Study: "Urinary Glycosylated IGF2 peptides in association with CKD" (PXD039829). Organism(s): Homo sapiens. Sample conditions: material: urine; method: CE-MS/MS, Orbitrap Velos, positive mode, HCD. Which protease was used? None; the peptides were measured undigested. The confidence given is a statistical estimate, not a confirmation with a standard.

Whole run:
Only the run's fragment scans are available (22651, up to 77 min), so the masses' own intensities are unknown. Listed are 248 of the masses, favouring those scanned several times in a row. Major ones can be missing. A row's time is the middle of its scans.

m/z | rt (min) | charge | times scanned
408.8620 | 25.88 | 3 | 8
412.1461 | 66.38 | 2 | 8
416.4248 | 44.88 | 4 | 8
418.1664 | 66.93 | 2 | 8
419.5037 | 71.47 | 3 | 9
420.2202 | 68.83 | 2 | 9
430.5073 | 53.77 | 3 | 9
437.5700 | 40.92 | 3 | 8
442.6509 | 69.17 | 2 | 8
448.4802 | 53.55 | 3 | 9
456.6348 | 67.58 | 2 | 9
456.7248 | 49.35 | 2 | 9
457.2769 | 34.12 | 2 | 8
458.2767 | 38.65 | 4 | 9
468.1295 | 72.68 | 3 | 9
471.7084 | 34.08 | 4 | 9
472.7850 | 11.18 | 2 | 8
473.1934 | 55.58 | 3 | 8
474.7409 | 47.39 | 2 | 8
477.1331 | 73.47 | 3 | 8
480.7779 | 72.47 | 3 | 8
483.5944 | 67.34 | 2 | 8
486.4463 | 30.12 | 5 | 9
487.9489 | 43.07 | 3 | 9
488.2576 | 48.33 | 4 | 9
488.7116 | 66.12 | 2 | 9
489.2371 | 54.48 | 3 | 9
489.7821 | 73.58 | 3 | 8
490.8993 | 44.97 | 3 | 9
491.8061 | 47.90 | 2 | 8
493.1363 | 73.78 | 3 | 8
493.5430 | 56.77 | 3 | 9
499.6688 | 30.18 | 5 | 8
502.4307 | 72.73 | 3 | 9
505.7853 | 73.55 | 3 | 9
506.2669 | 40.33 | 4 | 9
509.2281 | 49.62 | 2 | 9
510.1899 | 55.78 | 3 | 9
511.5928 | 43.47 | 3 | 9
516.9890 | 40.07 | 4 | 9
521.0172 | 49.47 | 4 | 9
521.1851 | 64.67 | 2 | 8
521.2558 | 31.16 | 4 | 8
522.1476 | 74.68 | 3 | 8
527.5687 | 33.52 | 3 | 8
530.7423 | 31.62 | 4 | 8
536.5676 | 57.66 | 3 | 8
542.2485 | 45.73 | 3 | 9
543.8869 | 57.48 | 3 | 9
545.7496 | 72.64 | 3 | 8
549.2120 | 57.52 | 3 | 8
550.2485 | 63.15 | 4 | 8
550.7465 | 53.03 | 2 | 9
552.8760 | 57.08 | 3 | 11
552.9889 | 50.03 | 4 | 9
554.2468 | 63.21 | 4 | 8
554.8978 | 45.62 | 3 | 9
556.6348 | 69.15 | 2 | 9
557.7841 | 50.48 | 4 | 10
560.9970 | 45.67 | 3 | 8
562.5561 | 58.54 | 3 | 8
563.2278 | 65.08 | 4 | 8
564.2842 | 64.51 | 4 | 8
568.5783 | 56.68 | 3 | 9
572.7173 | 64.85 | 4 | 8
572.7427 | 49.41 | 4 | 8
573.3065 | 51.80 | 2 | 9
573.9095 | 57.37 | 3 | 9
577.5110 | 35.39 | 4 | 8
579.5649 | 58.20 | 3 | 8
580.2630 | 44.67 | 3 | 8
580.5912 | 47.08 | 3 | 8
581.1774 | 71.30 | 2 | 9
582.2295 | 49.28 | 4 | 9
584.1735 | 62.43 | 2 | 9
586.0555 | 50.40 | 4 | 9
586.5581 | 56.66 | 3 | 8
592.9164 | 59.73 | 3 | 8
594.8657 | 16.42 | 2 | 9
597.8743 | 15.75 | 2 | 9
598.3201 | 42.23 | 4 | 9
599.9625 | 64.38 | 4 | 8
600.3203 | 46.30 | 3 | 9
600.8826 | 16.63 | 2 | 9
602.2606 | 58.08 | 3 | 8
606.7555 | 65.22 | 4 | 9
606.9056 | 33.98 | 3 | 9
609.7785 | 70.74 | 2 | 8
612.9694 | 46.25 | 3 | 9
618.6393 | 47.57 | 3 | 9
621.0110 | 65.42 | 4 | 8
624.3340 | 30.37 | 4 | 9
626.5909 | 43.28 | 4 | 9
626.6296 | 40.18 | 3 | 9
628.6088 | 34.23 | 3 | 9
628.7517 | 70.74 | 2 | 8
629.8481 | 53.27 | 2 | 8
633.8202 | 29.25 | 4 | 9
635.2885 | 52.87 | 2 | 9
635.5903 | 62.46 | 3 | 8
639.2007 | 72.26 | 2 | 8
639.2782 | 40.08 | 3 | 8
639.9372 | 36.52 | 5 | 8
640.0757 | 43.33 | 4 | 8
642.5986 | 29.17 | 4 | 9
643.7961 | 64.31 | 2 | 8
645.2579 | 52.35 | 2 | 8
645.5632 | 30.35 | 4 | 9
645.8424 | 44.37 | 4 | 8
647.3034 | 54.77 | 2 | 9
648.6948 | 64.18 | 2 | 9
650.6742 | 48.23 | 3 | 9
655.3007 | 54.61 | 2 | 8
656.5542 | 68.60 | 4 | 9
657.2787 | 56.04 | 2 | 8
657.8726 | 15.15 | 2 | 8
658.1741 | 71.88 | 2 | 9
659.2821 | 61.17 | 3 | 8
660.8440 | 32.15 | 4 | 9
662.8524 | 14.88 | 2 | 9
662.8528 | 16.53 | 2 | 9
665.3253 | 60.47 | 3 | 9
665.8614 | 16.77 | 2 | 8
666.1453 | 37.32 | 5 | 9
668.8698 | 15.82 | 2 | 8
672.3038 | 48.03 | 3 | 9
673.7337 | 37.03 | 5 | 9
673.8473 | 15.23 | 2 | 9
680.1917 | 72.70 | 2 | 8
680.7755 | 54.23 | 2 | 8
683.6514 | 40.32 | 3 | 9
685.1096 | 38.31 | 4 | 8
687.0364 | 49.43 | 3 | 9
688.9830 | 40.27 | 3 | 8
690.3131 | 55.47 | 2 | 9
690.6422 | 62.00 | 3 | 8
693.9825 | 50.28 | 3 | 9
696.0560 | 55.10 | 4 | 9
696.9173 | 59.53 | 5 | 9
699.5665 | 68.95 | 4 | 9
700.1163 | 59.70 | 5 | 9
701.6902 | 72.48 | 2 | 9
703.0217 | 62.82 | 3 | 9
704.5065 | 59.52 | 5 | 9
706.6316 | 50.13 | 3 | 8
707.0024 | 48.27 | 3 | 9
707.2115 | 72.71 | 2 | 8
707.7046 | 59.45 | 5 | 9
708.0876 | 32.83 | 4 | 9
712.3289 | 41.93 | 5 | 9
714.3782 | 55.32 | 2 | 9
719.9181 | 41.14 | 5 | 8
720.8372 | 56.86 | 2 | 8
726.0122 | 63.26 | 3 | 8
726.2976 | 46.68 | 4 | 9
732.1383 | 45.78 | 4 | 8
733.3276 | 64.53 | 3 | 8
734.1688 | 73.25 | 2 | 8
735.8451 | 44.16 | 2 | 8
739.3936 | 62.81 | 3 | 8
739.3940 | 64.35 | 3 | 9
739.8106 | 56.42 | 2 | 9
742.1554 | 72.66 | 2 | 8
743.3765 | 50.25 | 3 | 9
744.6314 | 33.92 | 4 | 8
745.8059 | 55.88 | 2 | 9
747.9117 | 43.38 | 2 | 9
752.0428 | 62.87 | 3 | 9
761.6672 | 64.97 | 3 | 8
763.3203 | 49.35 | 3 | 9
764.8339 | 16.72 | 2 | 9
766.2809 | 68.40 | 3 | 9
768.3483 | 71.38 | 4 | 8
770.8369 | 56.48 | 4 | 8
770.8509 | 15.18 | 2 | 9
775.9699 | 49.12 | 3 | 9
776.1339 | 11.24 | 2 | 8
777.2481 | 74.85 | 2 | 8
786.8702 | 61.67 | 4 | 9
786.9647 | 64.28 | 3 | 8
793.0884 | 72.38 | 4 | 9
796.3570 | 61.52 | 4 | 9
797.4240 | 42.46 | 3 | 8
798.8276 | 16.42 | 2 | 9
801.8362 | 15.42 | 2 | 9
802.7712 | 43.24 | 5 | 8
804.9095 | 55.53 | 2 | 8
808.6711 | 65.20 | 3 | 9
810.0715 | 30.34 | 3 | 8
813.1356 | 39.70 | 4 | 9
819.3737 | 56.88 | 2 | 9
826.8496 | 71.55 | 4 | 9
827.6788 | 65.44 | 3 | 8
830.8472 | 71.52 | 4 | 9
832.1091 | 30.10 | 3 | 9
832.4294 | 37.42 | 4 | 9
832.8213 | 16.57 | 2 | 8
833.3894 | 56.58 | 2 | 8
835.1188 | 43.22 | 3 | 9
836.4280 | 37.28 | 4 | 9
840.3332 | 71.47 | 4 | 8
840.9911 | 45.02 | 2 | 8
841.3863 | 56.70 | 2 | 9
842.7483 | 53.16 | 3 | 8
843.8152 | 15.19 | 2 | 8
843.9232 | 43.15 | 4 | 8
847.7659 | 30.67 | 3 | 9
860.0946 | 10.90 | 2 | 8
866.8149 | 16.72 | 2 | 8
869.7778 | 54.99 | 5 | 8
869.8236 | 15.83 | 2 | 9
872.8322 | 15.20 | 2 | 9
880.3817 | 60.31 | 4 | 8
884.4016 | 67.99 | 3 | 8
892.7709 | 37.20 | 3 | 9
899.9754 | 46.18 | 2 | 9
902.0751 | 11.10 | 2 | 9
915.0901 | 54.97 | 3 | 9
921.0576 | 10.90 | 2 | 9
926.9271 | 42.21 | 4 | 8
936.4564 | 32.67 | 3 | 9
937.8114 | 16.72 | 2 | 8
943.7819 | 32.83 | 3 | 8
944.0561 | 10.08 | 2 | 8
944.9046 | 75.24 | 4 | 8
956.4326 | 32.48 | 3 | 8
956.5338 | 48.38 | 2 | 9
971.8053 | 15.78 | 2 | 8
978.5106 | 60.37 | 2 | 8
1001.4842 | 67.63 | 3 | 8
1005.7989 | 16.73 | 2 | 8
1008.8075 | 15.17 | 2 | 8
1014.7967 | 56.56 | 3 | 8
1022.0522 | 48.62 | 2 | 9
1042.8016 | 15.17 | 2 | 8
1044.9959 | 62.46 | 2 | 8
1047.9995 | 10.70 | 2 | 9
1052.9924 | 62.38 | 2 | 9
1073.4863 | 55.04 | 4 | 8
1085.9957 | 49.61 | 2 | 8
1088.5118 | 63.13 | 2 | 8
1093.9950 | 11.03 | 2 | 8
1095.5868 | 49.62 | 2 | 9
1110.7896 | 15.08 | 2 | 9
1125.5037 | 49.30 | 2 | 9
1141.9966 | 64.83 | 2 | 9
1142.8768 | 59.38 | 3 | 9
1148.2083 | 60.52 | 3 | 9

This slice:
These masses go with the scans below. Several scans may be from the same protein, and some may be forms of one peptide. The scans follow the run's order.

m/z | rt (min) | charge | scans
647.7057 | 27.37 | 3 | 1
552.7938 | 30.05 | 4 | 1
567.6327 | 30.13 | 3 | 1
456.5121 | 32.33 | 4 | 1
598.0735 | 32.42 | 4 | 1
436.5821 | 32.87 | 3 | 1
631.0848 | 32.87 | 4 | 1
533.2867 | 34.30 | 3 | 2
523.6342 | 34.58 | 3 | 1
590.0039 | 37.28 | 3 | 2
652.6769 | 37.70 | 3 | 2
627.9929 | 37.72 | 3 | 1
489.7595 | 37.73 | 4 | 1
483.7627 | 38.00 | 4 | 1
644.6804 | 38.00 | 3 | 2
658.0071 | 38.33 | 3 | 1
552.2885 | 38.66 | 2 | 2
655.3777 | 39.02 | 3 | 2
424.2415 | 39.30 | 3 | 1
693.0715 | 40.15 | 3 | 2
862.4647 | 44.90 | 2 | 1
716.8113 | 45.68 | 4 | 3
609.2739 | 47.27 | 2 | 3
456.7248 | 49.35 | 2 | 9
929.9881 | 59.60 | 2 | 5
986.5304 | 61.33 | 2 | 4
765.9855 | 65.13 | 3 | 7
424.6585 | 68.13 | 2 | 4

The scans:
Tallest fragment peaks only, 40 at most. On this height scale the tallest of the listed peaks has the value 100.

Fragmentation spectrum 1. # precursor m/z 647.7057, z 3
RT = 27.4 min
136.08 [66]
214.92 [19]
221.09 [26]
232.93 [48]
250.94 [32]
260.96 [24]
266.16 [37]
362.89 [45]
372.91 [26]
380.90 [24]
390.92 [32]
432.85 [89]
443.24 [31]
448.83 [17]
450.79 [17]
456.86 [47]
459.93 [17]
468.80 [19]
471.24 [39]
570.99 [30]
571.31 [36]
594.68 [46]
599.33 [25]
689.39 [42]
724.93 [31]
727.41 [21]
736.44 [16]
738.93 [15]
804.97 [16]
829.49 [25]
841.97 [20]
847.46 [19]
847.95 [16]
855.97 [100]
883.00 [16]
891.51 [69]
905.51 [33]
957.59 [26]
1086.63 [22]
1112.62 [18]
Interpreted peaks: 136.08 imm. Y; 221.09 b2; 443.24 a4; 471.24 b4; 599.33 b5; 829.49 y8; 847.46 b15-NH3^2+; 855.97 b15^2+; 905.51 b16^2+; 957.59 y9; 1086.63 y10; 1112.62 b9
Candidate: YGIHKQKEKSRLQGGVL
Reliability: confident
Other candidates: none found
Source protein: Prostatic acid phosphatase (ACP3, P15309)

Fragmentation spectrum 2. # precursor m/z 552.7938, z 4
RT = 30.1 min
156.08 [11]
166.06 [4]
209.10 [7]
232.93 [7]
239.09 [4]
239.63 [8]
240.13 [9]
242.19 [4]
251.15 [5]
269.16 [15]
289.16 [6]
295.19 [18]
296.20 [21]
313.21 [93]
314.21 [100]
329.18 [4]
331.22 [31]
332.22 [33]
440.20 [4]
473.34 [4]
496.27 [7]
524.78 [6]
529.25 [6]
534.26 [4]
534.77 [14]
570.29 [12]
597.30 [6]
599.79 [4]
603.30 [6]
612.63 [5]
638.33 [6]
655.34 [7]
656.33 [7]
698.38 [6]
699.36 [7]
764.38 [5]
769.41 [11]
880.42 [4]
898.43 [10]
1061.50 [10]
Interpreted peaks: 242.19 b2; 251.15 y2-H2O; 269.16 y2; 570.29 y5; 599.79 y10^2+; 656.33 y18^3+; 698.38 y6; 769.41 y7
Candidate: LKENGGARLAEYHAKATEHL
Reliability: fairly confident
Other candidates: none found
Source protein: Apolipoprotein A-I (APOA1, P02647)

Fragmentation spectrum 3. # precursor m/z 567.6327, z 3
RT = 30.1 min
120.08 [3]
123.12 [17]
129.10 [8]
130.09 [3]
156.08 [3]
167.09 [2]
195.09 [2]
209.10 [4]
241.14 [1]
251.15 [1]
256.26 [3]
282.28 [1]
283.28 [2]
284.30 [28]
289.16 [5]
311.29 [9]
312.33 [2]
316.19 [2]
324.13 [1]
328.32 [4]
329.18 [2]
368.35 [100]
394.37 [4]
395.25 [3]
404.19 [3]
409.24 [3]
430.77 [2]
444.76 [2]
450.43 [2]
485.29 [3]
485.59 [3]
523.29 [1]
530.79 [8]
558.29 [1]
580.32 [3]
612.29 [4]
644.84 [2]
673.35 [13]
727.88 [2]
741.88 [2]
Interpreted peaks: 409.24 b7^2+; 444.76 b8^2+; 530.79 b10^2+; 580.32 b11^2+; 644.84 b12^2+; 673.35 b13^2+; 741.88 b14^2+
Candidate: RQKLGPHAGDVEGHLS
Reliability: fairly confident
Other candidates: none found
Source protein: Apolipoprotein A-IV (APOA4, P06727)

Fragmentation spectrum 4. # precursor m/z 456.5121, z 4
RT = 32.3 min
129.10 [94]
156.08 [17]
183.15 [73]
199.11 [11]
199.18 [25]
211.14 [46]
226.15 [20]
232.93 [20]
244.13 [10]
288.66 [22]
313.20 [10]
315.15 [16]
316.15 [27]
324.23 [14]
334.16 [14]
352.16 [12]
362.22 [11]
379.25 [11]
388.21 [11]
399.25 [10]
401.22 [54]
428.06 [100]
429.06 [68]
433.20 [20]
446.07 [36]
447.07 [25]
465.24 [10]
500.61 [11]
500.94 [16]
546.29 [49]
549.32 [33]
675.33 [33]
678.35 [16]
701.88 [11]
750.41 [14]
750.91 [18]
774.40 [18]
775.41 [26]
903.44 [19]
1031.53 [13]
Interpreted peaks: 183.15 a2; 211.14 b2; 324.23 b3; 433.20 y3; 500.61 y12^3+; 500.94 y12^3+ isotope; 546.29 y4; 675.33 y5; 701.88 y11^2+; 750.41 y12^2+; 774.40 y6; 903.44 y7; 1031.53 y8
Candidate: PILPKDKKEVEIREE
Reliability: confident
Other candidates: none found
Source protein: Mannosyl-oligosaccharide 1,2-alpha-mannosidase IA (MAN1A1, P33908)

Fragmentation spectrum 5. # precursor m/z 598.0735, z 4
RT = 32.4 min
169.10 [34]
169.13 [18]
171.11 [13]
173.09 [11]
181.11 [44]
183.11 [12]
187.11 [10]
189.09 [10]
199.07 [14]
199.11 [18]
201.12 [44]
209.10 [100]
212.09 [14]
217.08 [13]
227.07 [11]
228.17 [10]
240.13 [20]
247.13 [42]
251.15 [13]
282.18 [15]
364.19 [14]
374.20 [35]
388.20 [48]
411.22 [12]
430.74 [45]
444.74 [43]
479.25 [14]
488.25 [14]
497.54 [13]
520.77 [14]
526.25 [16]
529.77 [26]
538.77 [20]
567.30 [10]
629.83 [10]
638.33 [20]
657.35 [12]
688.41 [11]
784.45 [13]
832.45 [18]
Interpreted peaks: 169.10 internal PA; 173.09 internal AT; 181.11 a2; 183.11 internal LS-H2O; 189.09 internal ST; 199.07 internal SE-H2O; 201.12 internal LS; 209.10 b2; 217.08 internal SE; 247.13 y2; 251.15 internal HL; 282.18 internal PAL; 388.20 b7^2+; 411.22 internal PALE; 444.74 b8^2+; 479.25 b9-H2O^2+; 488.25 b9^2+; 526.25 internal PALED; 529.77 b10-H2O^2+; 538.77 b10^2+; 629.83 b12-H2O^2+; 638.33 b6; 657.35 y6
Candidate: HAKATEHLSTLSEKAKPALEDL
Reliability: fairly confident
Other candidates: none found
Source protein: Apolipoprotein A-I (APOA1, P02647)

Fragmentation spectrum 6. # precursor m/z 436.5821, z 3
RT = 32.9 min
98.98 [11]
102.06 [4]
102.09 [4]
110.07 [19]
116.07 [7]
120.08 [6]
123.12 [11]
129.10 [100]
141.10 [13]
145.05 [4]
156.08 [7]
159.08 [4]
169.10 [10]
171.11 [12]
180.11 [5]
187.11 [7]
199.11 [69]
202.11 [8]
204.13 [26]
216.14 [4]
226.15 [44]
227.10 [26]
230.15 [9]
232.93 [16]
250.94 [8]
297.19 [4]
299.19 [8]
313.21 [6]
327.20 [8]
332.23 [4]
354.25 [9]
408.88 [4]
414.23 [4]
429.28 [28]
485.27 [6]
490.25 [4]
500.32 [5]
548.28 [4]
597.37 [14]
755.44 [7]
Interpreted peaks: 102.06 imm. E; 187.11 y2-NH3; 199.11 a2; 204.13 y2; 227.10 b2; 297.19 internal APK; 299.19 y6^2+; 327.20 internal PTK; 332.23 y3; 354.25 internal PKK; 414.23 internal PTKS; 429.28 y4; 485.27 internal PTKSA; 500.32 y5; 597.37 y6; 755.44 y8
Candidate: PEPTKSAPAPKKG
Reliability: confident
Other candidates: none found
Source protein: Histone H2B type 1-D (H2BC5, P58876)

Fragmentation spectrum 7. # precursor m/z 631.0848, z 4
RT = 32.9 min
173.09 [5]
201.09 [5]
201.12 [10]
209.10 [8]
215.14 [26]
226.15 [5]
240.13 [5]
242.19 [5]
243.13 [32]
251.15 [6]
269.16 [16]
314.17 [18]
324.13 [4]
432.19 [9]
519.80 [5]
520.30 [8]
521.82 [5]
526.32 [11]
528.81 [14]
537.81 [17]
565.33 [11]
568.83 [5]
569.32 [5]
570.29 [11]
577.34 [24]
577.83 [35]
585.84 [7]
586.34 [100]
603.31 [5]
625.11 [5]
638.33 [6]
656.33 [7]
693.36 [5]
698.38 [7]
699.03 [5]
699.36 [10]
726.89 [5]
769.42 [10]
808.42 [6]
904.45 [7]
Compared with scan 2, this peptide measures about 313.16 Da heavier. The peaks in common include scan 2's y2, y5, y6, y7 and y18^3+.
Interpreted peaks: 215.14 a2; 243.13 b2; 251.15 y2-H2O; 269.16 y2; 314.17 b3; 570.29 y5; 656.33 y18^3+; 698.38 y6; 699.03 y19^3+; 699.36 y19^3+ isotope; 726.89 b14^2+; 769.42 y7; 808.42 b15^2+
Candidate: LEALKENGGARLAEYHAKATEHL
Reliability: fairly confident
Other candidates: none found
Source protein: Apolipoprotein A-I (APOA1, P02647)

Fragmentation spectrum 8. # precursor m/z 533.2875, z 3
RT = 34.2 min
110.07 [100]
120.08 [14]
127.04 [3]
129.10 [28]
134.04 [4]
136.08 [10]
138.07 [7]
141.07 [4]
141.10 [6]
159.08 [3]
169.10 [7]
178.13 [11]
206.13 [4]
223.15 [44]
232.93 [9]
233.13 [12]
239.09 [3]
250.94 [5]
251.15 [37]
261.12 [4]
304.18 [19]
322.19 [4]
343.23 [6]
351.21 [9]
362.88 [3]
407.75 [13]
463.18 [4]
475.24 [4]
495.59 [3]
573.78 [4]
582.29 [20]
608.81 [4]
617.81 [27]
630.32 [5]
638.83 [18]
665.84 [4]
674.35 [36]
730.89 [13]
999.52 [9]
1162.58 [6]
Interpreted peaks: 110.07 imm. H; 136.08 imm. Y; 141.10 internal AP-CO; 169.10 internal AP; 223.15 a2; 233.13 internal PY-CO; 251.15 b2; 261.12 internal PY; 304.18 b3-H2O; 322.19 b3; 343.23 y5^2+; 407.75 y6^2+; 463.18 internal PYSD; 630.32 y10-NH3^2+; 638.83 y10^2+; 665.84 y11-NH3^2+; 674.35 y11^2+; 730.89 y12^2+; 999.52 y8-NH3; 1162.58 y9-NH3
Candidate: HLAPYSDELRQRL
Reliability: fairly confident
Other candidates: none found
Source protein: Apolipoprotein A-I (APOA1, P02647)

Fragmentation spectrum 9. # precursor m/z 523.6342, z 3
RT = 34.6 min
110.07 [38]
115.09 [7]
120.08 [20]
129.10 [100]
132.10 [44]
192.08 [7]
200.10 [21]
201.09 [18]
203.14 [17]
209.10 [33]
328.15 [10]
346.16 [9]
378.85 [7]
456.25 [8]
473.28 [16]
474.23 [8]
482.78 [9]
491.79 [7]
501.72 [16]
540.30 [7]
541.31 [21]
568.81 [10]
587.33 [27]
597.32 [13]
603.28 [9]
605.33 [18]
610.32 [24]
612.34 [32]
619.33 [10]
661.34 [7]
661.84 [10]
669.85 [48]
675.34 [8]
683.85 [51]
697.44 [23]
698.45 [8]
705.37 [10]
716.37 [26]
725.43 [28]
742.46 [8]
Interpreted peaks: 115.09 a2; 132.10 y1; 456.25 y5-NH3; 473.28 y5; 482.78 b9-H2O^2+; 491.79 b9^2+; 540.30 b10-NH3^2+; 541.31 b5; 568.81 b11-NH3^2+; 587.33 y6; 597.32 b12-NH3^2+; 612.34 b6; 697.44 a7; 716.37 y7; 725.43 b7
Candidate: AARLEALKENGGARL
Reliability: confident
Other candidates: none found
Source protein: Apolipoprotein A-I (APOA1, P02647)

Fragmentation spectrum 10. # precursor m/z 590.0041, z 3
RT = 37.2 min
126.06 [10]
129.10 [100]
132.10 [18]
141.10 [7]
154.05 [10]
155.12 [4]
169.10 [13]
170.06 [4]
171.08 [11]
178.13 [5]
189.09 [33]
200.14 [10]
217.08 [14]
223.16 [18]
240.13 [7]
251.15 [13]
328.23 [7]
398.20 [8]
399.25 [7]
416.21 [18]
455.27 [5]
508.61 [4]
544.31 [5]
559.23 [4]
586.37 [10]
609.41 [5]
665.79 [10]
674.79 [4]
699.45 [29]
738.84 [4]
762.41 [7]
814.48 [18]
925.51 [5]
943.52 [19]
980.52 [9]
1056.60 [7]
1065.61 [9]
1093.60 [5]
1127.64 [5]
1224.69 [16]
Interpreted peaks: 132.10 y1; 141.10 internal PA-CO; 169.10 internal PA; 189.09 a2; 200.14 internal KA; 217.08 b2; 328.23 internal KAK; 398.20 b4-H2O; 416.21 b4; 455.27 internal LRQG; 544.31 b5; 586.37 y5; 699.45 y6; 762.41 b14^2+; 814.48 y7; 925.51 y8-H2O; 943.52 y8; 1056.60 y9; 1127.64 y10; 1224.69 y11
Candidate: SEKAKPALEDLRQGLL
Reliability: confident
Other candidates: none found
Source protein: Apolipoprotein A-I (APOA1, P02647)

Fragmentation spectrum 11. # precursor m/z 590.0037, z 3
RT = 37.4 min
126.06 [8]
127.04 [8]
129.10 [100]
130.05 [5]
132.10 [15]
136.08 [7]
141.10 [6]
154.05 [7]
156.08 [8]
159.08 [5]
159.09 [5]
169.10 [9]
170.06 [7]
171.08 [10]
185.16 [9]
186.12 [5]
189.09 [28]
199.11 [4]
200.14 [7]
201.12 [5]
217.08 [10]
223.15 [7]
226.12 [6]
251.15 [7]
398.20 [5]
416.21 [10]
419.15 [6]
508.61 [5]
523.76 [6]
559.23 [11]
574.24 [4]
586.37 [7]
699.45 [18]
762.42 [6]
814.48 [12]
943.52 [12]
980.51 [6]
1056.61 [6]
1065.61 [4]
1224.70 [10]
The same precursor as scan 10 and at about the same time. Shared peaks include that scan's b14^2+, y1, y5, y6, y7, y8, y9 and y11.
Interpreted peaks: 132.10 y1; 189.09 a2; 217.08 b2; 398.20 b4-H2O; 416.21 b4; 586.37 y5; 699.45 y6; 762.42 b14^2+; 814.48 y7; 943.52 y8; 1056.61 y9; 1224.70 y11
Candidate: SEKAKPALEDLRQGLL
Reliability: confident
Other candidates: none found
Source protein: Apolipoprotein A-I (APOA1, P02647)

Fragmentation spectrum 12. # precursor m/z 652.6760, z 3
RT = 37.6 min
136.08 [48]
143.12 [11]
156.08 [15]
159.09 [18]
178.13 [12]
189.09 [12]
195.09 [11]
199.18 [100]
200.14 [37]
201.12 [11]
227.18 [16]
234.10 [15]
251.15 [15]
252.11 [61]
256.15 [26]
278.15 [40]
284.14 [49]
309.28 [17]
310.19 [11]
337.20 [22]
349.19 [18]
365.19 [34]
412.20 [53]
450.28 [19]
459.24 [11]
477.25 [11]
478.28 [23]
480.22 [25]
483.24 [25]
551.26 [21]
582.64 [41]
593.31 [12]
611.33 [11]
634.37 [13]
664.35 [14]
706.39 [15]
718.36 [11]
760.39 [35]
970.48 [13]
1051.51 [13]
Interpreted peaks: 159.09 imm. W; 199.18 a2; 227.18 b2; 252.11 internal GGH; 278.15 y2; 349.19 y3; 365.19 internal LGGH; 412.20 internal PWQ; 450.28 a5; 459.24 y4-H2O; 477.25 y4; 478.28 b5; 483.24 internal PWQA; 611.33 internal PWQAK; 706.39 b7; 760.39 y6; 1051.51 y9
Candidate: ILGGHLDAKGSFPWQAKM
Reliability: fairly confident
Other candidates: none found
Source protein: Haptoglobin (HP, P00738) (or a close relative)

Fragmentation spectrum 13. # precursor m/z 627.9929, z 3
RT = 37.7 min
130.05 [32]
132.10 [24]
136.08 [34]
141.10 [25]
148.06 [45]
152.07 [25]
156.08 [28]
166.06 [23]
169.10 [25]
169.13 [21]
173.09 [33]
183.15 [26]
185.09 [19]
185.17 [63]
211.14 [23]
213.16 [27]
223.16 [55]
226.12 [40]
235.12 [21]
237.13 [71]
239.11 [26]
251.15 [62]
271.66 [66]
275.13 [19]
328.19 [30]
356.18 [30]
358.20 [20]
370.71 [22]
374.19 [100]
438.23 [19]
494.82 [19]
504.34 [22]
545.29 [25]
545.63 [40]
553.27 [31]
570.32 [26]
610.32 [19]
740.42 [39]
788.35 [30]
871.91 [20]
Interpreted peaks: 130.05 y1-H2O; 148.06 y1; 237.13 b2; 356.18 b3-H2O; 358.20 y3; 370.71 b7^2+; 374.19 b3; 570.32 b5; 740.42 b7
Candidate: VHHPVLGMTGSGIHTPLE
Reliability: fairly confident
Other candidates: none found
Source protein: Biotinidase (BTD, P43251)

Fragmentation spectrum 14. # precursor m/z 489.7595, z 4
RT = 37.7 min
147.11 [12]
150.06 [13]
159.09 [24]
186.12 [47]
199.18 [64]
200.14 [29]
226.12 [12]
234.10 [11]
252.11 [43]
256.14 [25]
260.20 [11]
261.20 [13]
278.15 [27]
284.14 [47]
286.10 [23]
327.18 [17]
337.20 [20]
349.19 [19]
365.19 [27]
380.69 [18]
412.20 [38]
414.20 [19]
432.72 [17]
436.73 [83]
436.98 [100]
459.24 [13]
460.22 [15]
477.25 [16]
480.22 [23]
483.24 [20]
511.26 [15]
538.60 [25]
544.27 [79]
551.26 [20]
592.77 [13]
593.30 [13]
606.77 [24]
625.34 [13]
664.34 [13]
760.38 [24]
Same neutral mass as scan 12, at another charge and at about the same time. Shared peaks include that scan's y2, y3, y4 and y6.
Interpreted peaks: 150.06 y1; 159.09 imm. W; 199.18 a2; 252.11 internal GGH; 278.15 y2; 349.19 y3; 365.19 internal LGGH; 380.69 y6^2+; 412.20 internal PWQ; 459.24 y4-H2O; 460.22 y4-NH3; 477.25 y4; 483.24 internal PWQA; 760.38 y6
Candidate: ILGGHLDAKGSFPWQAKM
Reliability: fairly confident
Other candidates: none found
Source protein: Haptoglobin (HP, P00738) (or a close relative)

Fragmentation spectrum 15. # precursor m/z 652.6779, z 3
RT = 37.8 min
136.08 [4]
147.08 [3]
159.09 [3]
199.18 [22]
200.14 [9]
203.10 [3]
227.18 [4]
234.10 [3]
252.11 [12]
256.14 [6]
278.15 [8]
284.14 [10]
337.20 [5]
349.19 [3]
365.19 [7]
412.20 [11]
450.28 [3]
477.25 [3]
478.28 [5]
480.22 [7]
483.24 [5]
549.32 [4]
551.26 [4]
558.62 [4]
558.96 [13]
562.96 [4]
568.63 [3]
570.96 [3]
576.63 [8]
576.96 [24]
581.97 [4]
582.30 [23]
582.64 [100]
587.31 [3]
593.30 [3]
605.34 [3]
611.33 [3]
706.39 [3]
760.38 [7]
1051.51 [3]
Same neutral mass as scan 14, in a different charge state and at about the same time. Shared peaks include that scan's y2, y3, y4 and y6.
Interpreted peaks: 159.09 imm. W; 199.18 a2; 227.18 b2; 278.15 y2; 349.19 y3; 450.28 a5; 477.25 y4; 478.28 b5; 706.39 b7; 760.38 y6; 1051.51 y9
Candidate: ILGGHLDAKGSFPWQAKM
Reliability: fairly confident
Other candidates: none found
Source protein: Haptoglobin (HP, P00738) (or a close relative)

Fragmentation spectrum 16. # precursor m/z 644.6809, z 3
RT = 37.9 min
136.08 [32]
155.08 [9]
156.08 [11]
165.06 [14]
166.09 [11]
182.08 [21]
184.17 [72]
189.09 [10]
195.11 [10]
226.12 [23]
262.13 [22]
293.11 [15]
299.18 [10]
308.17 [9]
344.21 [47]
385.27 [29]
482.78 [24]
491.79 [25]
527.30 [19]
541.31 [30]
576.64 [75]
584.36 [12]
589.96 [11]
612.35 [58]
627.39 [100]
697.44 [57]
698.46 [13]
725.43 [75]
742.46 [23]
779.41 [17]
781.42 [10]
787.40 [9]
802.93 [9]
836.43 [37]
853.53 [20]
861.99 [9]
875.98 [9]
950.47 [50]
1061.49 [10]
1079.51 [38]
Relative to scan 9, this peptide measures about 363.14 Da heavier. Recurring here: that scan's b5, b6, b7 and b9^2+. Shifted by that mass: that scan's y5 to 836.43 (y8 here), y6 to 950.47 (y9 here), y7 to 1079.51 (y10 here).
Interpreted peaks: 136.08 imm. Y; 182.08 y1; 293.11 y2-H2O; 299.18 b3; 482.78 b9-H2O^2+; 491.79 b9^2+; 541.31 b5; 612.35 b6; 697.44 a7; 725.43 b7; 779.41 y7; 836.43 y8; 853.53 b8; 875.98 b17^2+; 950.47 y9; 1079.51 y10
Candidate: AARLEALKENGGARLAEY
Reliability: confident
Other candidates: none found
Source protein: Apolipoprotein A-I (APOA1, P02647)

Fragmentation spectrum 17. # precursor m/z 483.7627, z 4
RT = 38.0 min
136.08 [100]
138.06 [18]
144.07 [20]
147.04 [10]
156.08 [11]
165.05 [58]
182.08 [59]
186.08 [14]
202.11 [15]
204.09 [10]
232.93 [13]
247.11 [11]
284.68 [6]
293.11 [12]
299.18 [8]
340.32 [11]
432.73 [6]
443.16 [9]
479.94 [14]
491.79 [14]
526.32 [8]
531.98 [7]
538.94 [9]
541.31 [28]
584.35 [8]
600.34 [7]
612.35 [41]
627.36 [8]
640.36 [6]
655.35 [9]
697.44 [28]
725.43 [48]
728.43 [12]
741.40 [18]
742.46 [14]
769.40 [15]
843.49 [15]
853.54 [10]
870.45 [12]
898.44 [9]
The same neutral mass as scan 16, in a different charge state and at about the same time. The peaks in common include that scan's b3, b5, b6, b7, b9^2+ and y1.
Interpreted peaks: 136.08 imm. Y; 182.08 y1; 293.11 y2-H2O; 299.18 b3; 479.94 b14^3+; 491.79 b9^2+; 541.31 b5; 584.35 a6; 612.35 b6; 697.44 a7; 725.43 b7
Candidate: AARLEALKENGGARLAEY
Reliability: fairly confident
Other candidates: none found
Source protein: Apolipoprotein A-I (APOA1, P02647)

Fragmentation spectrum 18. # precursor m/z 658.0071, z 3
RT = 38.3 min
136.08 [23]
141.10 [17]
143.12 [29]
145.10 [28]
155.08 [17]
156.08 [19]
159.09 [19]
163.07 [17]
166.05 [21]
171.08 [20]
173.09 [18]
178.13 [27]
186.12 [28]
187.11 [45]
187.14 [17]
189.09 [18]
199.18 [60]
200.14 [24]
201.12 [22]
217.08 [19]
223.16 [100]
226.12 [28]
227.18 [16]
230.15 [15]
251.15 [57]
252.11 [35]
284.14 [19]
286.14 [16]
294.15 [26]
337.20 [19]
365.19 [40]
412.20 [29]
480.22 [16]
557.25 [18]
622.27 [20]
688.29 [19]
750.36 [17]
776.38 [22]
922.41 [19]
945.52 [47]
Compared with scan 15, the neutral mass is about 15.99 Da heavier. The peaks in common include that scan's b2. Moved by the same mass: scan 15's y2 to 294.15, y3 to 365.19, y6 to 776.38.
Interpreted peaks: 159.09 imm. W; 166.05 y1; 199.18 a2; 227.18 b2; 230.15 y2-CH4SO; 252.11 internal GGH; 294.15 y2; 365.19 y3; 412.20 internal PWQ; 776.38 y6; 945.52 b10-NH3
Candidate: ILGGHLDAKGSFPWQAKM(+15.99)
Reliability: fairly confident
Other candidates: none found
Source protein: Haptoglobin (HP, P00738) (or a close relative)

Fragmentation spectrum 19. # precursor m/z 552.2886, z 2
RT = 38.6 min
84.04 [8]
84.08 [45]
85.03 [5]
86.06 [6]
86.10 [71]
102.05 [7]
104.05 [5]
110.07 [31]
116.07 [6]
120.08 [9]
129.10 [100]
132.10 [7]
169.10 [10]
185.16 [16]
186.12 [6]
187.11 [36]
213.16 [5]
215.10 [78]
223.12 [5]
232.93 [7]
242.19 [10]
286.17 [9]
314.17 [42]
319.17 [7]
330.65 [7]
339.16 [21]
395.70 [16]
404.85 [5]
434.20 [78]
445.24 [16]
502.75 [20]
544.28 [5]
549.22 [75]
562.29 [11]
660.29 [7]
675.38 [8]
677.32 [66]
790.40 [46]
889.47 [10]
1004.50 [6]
Interpreted peaks: 84.08 imm. K-NH3; 86.10 imm. L/I; 185.16 internal VL-CO; 187.11 a2; 213.16 internal VL; 215.10 b2; 242.19 internal LK; 286.17 a3; 314.17 b3; 330.65 y6-NH3^2+; 339.16 y6^2+; 395.70 y7^2+; 434.20 y4; 445.24 y8^2+; 502.75 y9^2+; 549.22 y5; 660.29 y6-NH3; 677.32 y6; 790.40 y7; 889.47 y8; 1004.50 y9
Candidate: VDVLKDSGRD
Reliability: confident
Other candidates: none found
Source protein: Apolipoprotein A-I (APOA1, P02647)

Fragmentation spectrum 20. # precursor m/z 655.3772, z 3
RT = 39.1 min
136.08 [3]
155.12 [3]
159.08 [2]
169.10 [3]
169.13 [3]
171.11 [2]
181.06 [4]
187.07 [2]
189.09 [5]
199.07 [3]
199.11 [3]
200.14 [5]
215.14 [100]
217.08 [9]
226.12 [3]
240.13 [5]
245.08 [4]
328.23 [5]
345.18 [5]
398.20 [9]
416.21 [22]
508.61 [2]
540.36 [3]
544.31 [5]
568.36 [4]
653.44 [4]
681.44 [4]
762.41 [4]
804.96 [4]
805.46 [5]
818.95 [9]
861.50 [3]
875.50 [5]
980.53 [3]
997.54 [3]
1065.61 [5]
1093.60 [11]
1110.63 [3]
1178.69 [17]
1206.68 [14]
Against scan 10, this peptide measures about 196.12 Da heavier. Recurring here: that scan's b2, b4, b5 and b14^2+.
Interpreted peaks: 169.10 internal PA; 171.11 internal GL; 189.09 a2; 199.07 b2-H2O; 200.14 internal KA; 215.14 y2; 217.08 b2; 245.08 internal ED; 328.23 internal KAK; 345.18 b3; 398.20 b4-H2O; 416.21 b4; 544.31 b5; 762.41 b14^2+; 818.95 b15^2+; 875.50 b16^2+
Candidate: SEKAKPALEDLRQGLLPV
Reliability: fairly confident
Other candidates: none found
Source protein: Apolipoprotein A-I (APOA1, P02647)

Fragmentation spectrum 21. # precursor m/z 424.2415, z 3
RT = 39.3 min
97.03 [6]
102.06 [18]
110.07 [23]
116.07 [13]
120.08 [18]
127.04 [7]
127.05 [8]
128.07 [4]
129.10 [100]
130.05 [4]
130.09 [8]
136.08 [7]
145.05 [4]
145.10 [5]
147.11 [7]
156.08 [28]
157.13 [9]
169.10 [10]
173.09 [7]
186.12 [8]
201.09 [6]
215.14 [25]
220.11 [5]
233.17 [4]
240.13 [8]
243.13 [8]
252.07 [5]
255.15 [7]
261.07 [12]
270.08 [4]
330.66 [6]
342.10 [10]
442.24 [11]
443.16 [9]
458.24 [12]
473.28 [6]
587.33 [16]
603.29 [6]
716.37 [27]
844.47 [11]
Relative to scan 9, the neutral mass is about 298.18 Da lighter. The peaks in common include scan 9's y5, y6 and y7. Moved by the same mass: scan 9's b5 to 243.13 (b2 here).
Interpreted peaks: 102.06 imm. E; 215.14 a2; 243.13 b2; 473.28 y5; 587.33 y6; 716.37 y7; 844.47 y8
Candidate: LEALKENGGARL
Reliability: fairly confident
Other candidates: none found
Source protein: Apolipoprotein A-I (APOA1, P02647)

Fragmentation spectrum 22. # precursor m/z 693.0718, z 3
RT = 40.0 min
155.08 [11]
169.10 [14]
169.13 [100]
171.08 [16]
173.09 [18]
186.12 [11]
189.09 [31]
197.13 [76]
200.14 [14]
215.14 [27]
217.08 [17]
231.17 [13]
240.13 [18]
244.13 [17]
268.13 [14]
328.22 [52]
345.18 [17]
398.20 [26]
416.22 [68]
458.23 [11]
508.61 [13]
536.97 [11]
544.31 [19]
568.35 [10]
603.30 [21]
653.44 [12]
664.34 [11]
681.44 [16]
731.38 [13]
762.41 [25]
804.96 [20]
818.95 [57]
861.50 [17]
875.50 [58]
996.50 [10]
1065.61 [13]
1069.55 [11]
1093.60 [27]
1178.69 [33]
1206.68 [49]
Relative to scan 20, this peptide measures about 113.08 Da heavier. Shared peaks include scan 20's b2, b3, b4, b5, b14^2+, b15^2+ and b16^2+. Moved by the same mass: that scan's y2 to 328.22 (y3 here).
Interpreted peaks: 169.10 internal PA; 169.13 internal PV-CO; 173.09 b3^2+; 189.09 a2; 197.13 internal PV; 200.14 internal KA; 217.08 b2; 231.17 y2; 328.22 y3; 345.18 b3; 398.20 b4-H2O; 416.22 b4; 544.31 b5; 762.41 b14^2+; 818.95 b15^2+; 875.50 b16^2+; 1069.55 b10
Candidate: SEKAKPALEDLRQGLLPVL
Reliability: confident
Other candidates: none found
Source protein: Apolipoprotein A-I (APOA1, P02647)

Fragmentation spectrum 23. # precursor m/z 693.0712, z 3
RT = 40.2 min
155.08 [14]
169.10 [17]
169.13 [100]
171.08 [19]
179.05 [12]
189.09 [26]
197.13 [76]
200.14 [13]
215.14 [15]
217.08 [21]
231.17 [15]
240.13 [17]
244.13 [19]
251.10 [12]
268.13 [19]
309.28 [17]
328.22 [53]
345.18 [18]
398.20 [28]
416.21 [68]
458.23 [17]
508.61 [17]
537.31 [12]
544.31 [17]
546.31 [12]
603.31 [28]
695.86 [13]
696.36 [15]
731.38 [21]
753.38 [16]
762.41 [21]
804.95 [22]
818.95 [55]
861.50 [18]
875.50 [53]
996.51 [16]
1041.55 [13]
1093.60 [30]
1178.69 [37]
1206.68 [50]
Same precursor as scan 22 and at about the same time. Recurring here: scan 22's b3, b4, b5, b14^2+, b15^2+, b16^2+, y2 and y3.
Interpreted peaks: 189.09 a2; 217.08 b2; 231.17 y2; 328.22 y3; 345.18 b3; 398.20 b4-H2O; 416.21 b4; 544.31 b5; 762.41 b14^2+; 818.95 b15^2+; 875.50 b16^2+
Candidate: SEKAKPALEDLRQGLLPVL
Reliability: fairly confident
Other candidates: none found
Source protein: Apolipoprotein A-I (APOA1, P02647)

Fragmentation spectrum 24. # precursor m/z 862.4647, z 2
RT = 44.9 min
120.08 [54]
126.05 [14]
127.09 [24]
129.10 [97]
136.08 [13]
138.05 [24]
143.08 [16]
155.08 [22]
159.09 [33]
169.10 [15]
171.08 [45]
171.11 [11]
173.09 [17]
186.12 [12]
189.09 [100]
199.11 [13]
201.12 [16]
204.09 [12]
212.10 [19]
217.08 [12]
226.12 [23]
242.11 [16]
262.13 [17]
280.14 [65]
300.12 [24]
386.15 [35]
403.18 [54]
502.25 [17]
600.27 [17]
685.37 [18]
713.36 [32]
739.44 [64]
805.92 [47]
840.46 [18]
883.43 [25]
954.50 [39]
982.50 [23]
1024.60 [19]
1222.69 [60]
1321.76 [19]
Interpreted peaks: 171.11 y2-H2O; 386.15 b3-NH3; 403.18 b3; 502.25 b4; 739.44 y14^2+; 1024.60 y10; 1222.69 y12; 1321.76 y13
Candidate: MDRVPTPQAIRAAQGL
Reliability: fairly confident
Other candidates: none found
Source protein: Peptidoglycan recognition protein 1 (PGLYRP1, O75594)

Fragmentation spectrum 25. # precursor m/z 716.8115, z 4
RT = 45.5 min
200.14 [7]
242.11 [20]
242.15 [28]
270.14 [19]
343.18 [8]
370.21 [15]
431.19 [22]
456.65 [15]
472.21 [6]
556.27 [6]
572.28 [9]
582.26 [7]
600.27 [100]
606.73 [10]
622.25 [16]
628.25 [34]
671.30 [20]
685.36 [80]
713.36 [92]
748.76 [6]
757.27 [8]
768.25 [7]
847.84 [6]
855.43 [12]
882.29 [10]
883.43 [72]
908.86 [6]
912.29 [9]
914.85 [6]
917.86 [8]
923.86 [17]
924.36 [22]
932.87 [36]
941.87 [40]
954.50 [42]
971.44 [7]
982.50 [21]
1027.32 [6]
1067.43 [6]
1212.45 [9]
Interpreted peaks: no assignments
Candidate: unassigned

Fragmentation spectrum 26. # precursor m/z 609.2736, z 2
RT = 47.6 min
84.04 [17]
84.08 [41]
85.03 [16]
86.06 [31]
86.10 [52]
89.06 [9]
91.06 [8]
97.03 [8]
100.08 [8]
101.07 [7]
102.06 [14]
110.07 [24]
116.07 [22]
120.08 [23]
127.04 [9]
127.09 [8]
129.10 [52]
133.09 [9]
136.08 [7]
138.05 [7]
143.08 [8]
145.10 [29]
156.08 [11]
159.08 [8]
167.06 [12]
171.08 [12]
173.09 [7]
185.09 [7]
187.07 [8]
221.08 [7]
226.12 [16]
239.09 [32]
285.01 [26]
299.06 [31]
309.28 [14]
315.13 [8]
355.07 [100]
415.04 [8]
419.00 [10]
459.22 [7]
Interpreted peaks: 84.04 imm. E-H2O; 101.07 imm. Q; 102.06 imm. E; 116.07 y1; 143.08 b2; 226.12 y2-H2O; 459.22 b6
Candidate: AAGTASGEGQSGQP
Reliability: tentative
Other candidates: none found
Source protein: E3 ubiquitin-protein ligase TRIM8 (TRIM8, Q9BZR9), if the peptide is right

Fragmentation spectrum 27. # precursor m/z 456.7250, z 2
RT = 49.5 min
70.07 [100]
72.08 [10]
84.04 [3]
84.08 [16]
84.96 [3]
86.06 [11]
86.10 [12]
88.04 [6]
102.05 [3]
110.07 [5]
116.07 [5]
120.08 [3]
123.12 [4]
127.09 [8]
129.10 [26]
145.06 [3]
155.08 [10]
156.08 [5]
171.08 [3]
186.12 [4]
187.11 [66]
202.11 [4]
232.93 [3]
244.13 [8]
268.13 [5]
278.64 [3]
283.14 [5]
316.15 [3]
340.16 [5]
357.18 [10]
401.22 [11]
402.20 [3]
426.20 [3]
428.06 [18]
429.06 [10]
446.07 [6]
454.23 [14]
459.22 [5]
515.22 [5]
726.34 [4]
Interpreted peaks: 70.07 imm. P; 84.08 imm. K-NH3; 88.04 imm. D; 116.07 y1; 186.12 b2; 278.64 b6^2+; 283.14 b3-H2O; 357.18 y4; 402.20 b4; 454.23 y5; 459.22 b5
Candidate: KGDTGPSGPP
Reliability: leaning
Other candidates: none found
Source protein: Pulmonary surfactant-associated protein D (SFTPD, P35247), if the peptide is right

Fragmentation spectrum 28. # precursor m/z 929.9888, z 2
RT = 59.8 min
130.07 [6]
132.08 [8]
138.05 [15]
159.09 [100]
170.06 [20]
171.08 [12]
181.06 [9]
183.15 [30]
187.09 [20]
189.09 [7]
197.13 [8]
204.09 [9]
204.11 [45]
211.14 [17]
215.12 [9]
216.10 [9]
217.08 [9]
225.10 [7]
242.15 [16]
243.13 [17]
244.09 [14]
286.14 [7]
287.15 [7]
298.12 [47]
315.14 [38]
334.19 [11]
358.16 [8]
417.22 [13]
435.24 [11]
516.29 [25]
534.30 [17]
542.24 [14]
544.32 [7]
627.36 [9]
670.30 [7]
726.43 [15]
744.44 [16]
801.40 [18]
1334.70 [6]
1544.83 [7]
Interpreted peaks: 159.09 imm. W; 242.15 y2-H2O; 243.13 y2-NH3; 287.15 a2; 298.12 b2-NH3; 315.14 b2; 334.19 internal PVH; 358.16 y3-NH3; 435.24 internal PVHT; 534.30 internal PVHTV; 542.24 internal PLSED; 544.32 internal PIPVH; 670.30 internal PLSEDQ; 801.40 y7; 1334.70 y12; 1544.83 y14
Candidate: WQPIPVHTVPLSEDQL
Reliability: tentative
Other candidates: none found
Source protein: Prostatic acid phosphatase (ACP3, P15309), if the peptide is right

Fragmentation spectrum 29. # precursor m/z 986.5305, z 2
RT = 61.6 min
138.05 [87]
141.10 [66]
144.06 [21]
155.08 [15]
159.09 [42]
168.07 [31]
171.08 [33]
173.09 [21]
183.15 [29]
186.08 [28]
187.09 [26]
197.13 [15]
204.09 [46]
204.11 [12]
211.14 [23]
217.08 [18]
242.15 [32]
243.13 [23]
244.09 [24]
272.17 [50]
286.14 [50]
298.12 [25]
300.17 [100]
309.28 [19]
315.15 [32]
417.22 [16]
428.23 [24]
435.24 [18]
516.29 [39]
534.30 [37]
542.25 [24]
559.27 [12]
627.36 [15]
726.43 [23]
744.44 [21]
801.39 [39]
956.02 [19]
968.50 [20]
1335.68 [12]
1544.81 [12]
Interpreted peaks: 159.09 imm. W; 242.15 y2-H2O; 243.13 y2-NH3; 272.17 a2; 300.17 b2; 428.23 b3; 435.24 internal PVHT; 534.30 internal PVHTV; 542.25 internal PLSED; 801.39 y7; 1544.81 y14
Candidate: LWQPIPVHTVPLSEDQL
Reliability: tentative
Other candidates: none found
Source protein: Prostatic acid phosphatase (ACP3, P15309), if the peptide is right

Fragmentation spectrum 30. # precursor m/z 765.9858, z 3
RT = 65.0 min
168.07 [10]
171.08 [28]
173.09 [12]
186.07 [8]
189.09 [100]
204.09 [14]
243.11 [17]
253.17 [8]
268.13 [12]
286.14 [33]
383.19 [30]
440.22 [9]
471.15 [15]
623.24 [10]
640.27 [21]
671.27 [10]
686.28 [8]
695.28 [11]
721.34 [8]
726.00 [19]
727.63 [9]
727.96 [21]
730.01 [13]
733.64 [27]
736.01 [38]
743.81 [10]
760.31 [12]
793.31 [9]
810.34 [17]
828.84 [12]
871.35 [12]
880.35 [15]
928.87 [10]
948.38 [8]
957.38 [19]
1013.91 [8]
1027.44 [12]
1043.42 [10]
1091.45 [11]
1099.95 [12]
Interpreted peaks: no assignments
Candidate: not identified

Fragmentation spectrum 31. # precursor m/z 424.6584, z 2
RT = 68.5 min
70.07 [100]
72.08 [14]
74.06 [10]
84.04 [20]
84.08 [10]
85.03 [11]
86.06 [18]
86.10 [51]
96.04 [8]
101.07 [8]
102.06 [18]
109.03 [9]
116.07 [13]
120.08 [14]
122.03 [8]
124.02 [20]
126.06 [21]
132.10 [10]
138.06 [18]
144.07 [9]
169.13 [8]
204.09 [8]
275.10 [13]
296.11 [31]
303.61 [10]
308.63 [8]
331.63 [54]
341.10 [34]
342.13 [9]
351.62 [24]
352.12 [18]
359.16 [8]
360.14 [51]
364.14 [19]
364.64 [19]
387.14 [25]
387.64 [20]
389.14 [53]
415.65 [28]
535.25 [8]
Interpreted peaks: no assignments
Candidate: unknown

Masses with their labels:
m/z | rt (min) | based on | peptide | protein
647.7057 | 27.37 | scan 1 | YGIHKQKEKSRLQGGVL | ACP3
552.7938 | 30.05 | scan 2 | LKENGGARLAEYHAKATEHL | APOA1
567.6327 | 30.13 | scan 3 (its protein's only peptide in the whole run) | RQKLGPHAGDVEGHLS | APOA4 (rests on one peptide)
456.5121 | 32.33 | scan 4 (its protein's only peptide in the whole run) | PILPKDKKEVEIREE | MAN1A1 (rests on one peptide)
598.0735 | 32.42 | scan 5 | HAKATEHLSTLSEKAKPALEDL | APOA1
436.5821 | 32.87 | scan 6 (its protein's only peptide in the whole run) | PEPTKSAPAPKKG | H2BC5 (rests on one peptide)
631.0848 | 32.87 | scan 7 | LEALKENGGARLAEYHAKATEHL | APOA1
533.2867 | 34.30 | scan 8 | HLAPYSDELRQRL | APOA1
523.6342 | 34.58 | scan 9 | AARLEALKENGGARL | APOA1
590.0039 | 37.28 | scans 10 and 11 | SEKAKPALEDLRQGLL | APOA1
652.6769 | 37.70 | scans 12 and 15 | ILGGHLDAKGSFPWQAKM | HP (or a close relative)
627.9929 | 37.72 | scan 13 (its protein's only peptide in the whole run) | VHHPVLGMTGSGIHTPLE | BTD (rests on one peptide)
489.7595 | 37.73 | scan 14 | ILGGHLDAKGSFPWQAKM | HP (or a close relative)
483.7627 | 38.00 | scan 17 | AARLEALKENGGARLAEY | APOA1
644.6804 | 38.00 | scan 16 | AARLEALKENGGARLAEY | APOA1
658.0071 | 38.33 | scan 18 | ILGGHLDAKGSFPWQAKM(+15.99) | HP (or a close relative)
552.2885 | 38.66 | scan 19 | VDVLKDSGRD | APOA1
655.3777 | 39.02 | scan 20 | SEKAKPALEDLRQGLLPV | APOA1
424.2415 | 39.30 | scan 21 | LEALKENGGARL | APOA1
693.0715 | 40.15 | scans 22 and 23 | SEKAKPALEDLRQGLLPVL | APOA1
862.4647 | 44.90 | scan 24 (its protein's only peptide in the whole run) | MDRVPTPQAIRAAQGL | PGLYRP1 (rests on one peptide)
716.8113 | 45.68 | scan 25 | no label | -
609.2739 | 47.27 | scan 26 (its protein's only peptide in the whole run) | AAGTASGEGQSGQP (uncertain) | TRIM8, if the peptide is right (rests on one peptide)
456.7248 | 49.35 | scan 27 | KGDTGPSGPP (uncertain) | SFTPD, if the peptide is right
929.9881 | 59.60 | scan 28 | WQPIPVHTVPLSEDQL (uncertain) | ACP3, if the peptide is right
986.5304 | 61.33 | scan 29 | LWQPIPVHTVPLSEDQL (uncertain) | ACP3, if the peptide is right
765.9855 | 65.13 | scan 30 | no label | -
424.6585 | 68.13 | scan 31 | no label | -

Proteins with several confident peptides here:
- Scans 2, 5, 7, 8, 9, 10, 11, 16, 17, 19, 20, 21, 22 and 23: 11 peptides of Apolipoprotein A-I (APOA1, P02647). These scans cover residues 43-52 and 186-246 of its 267 residues.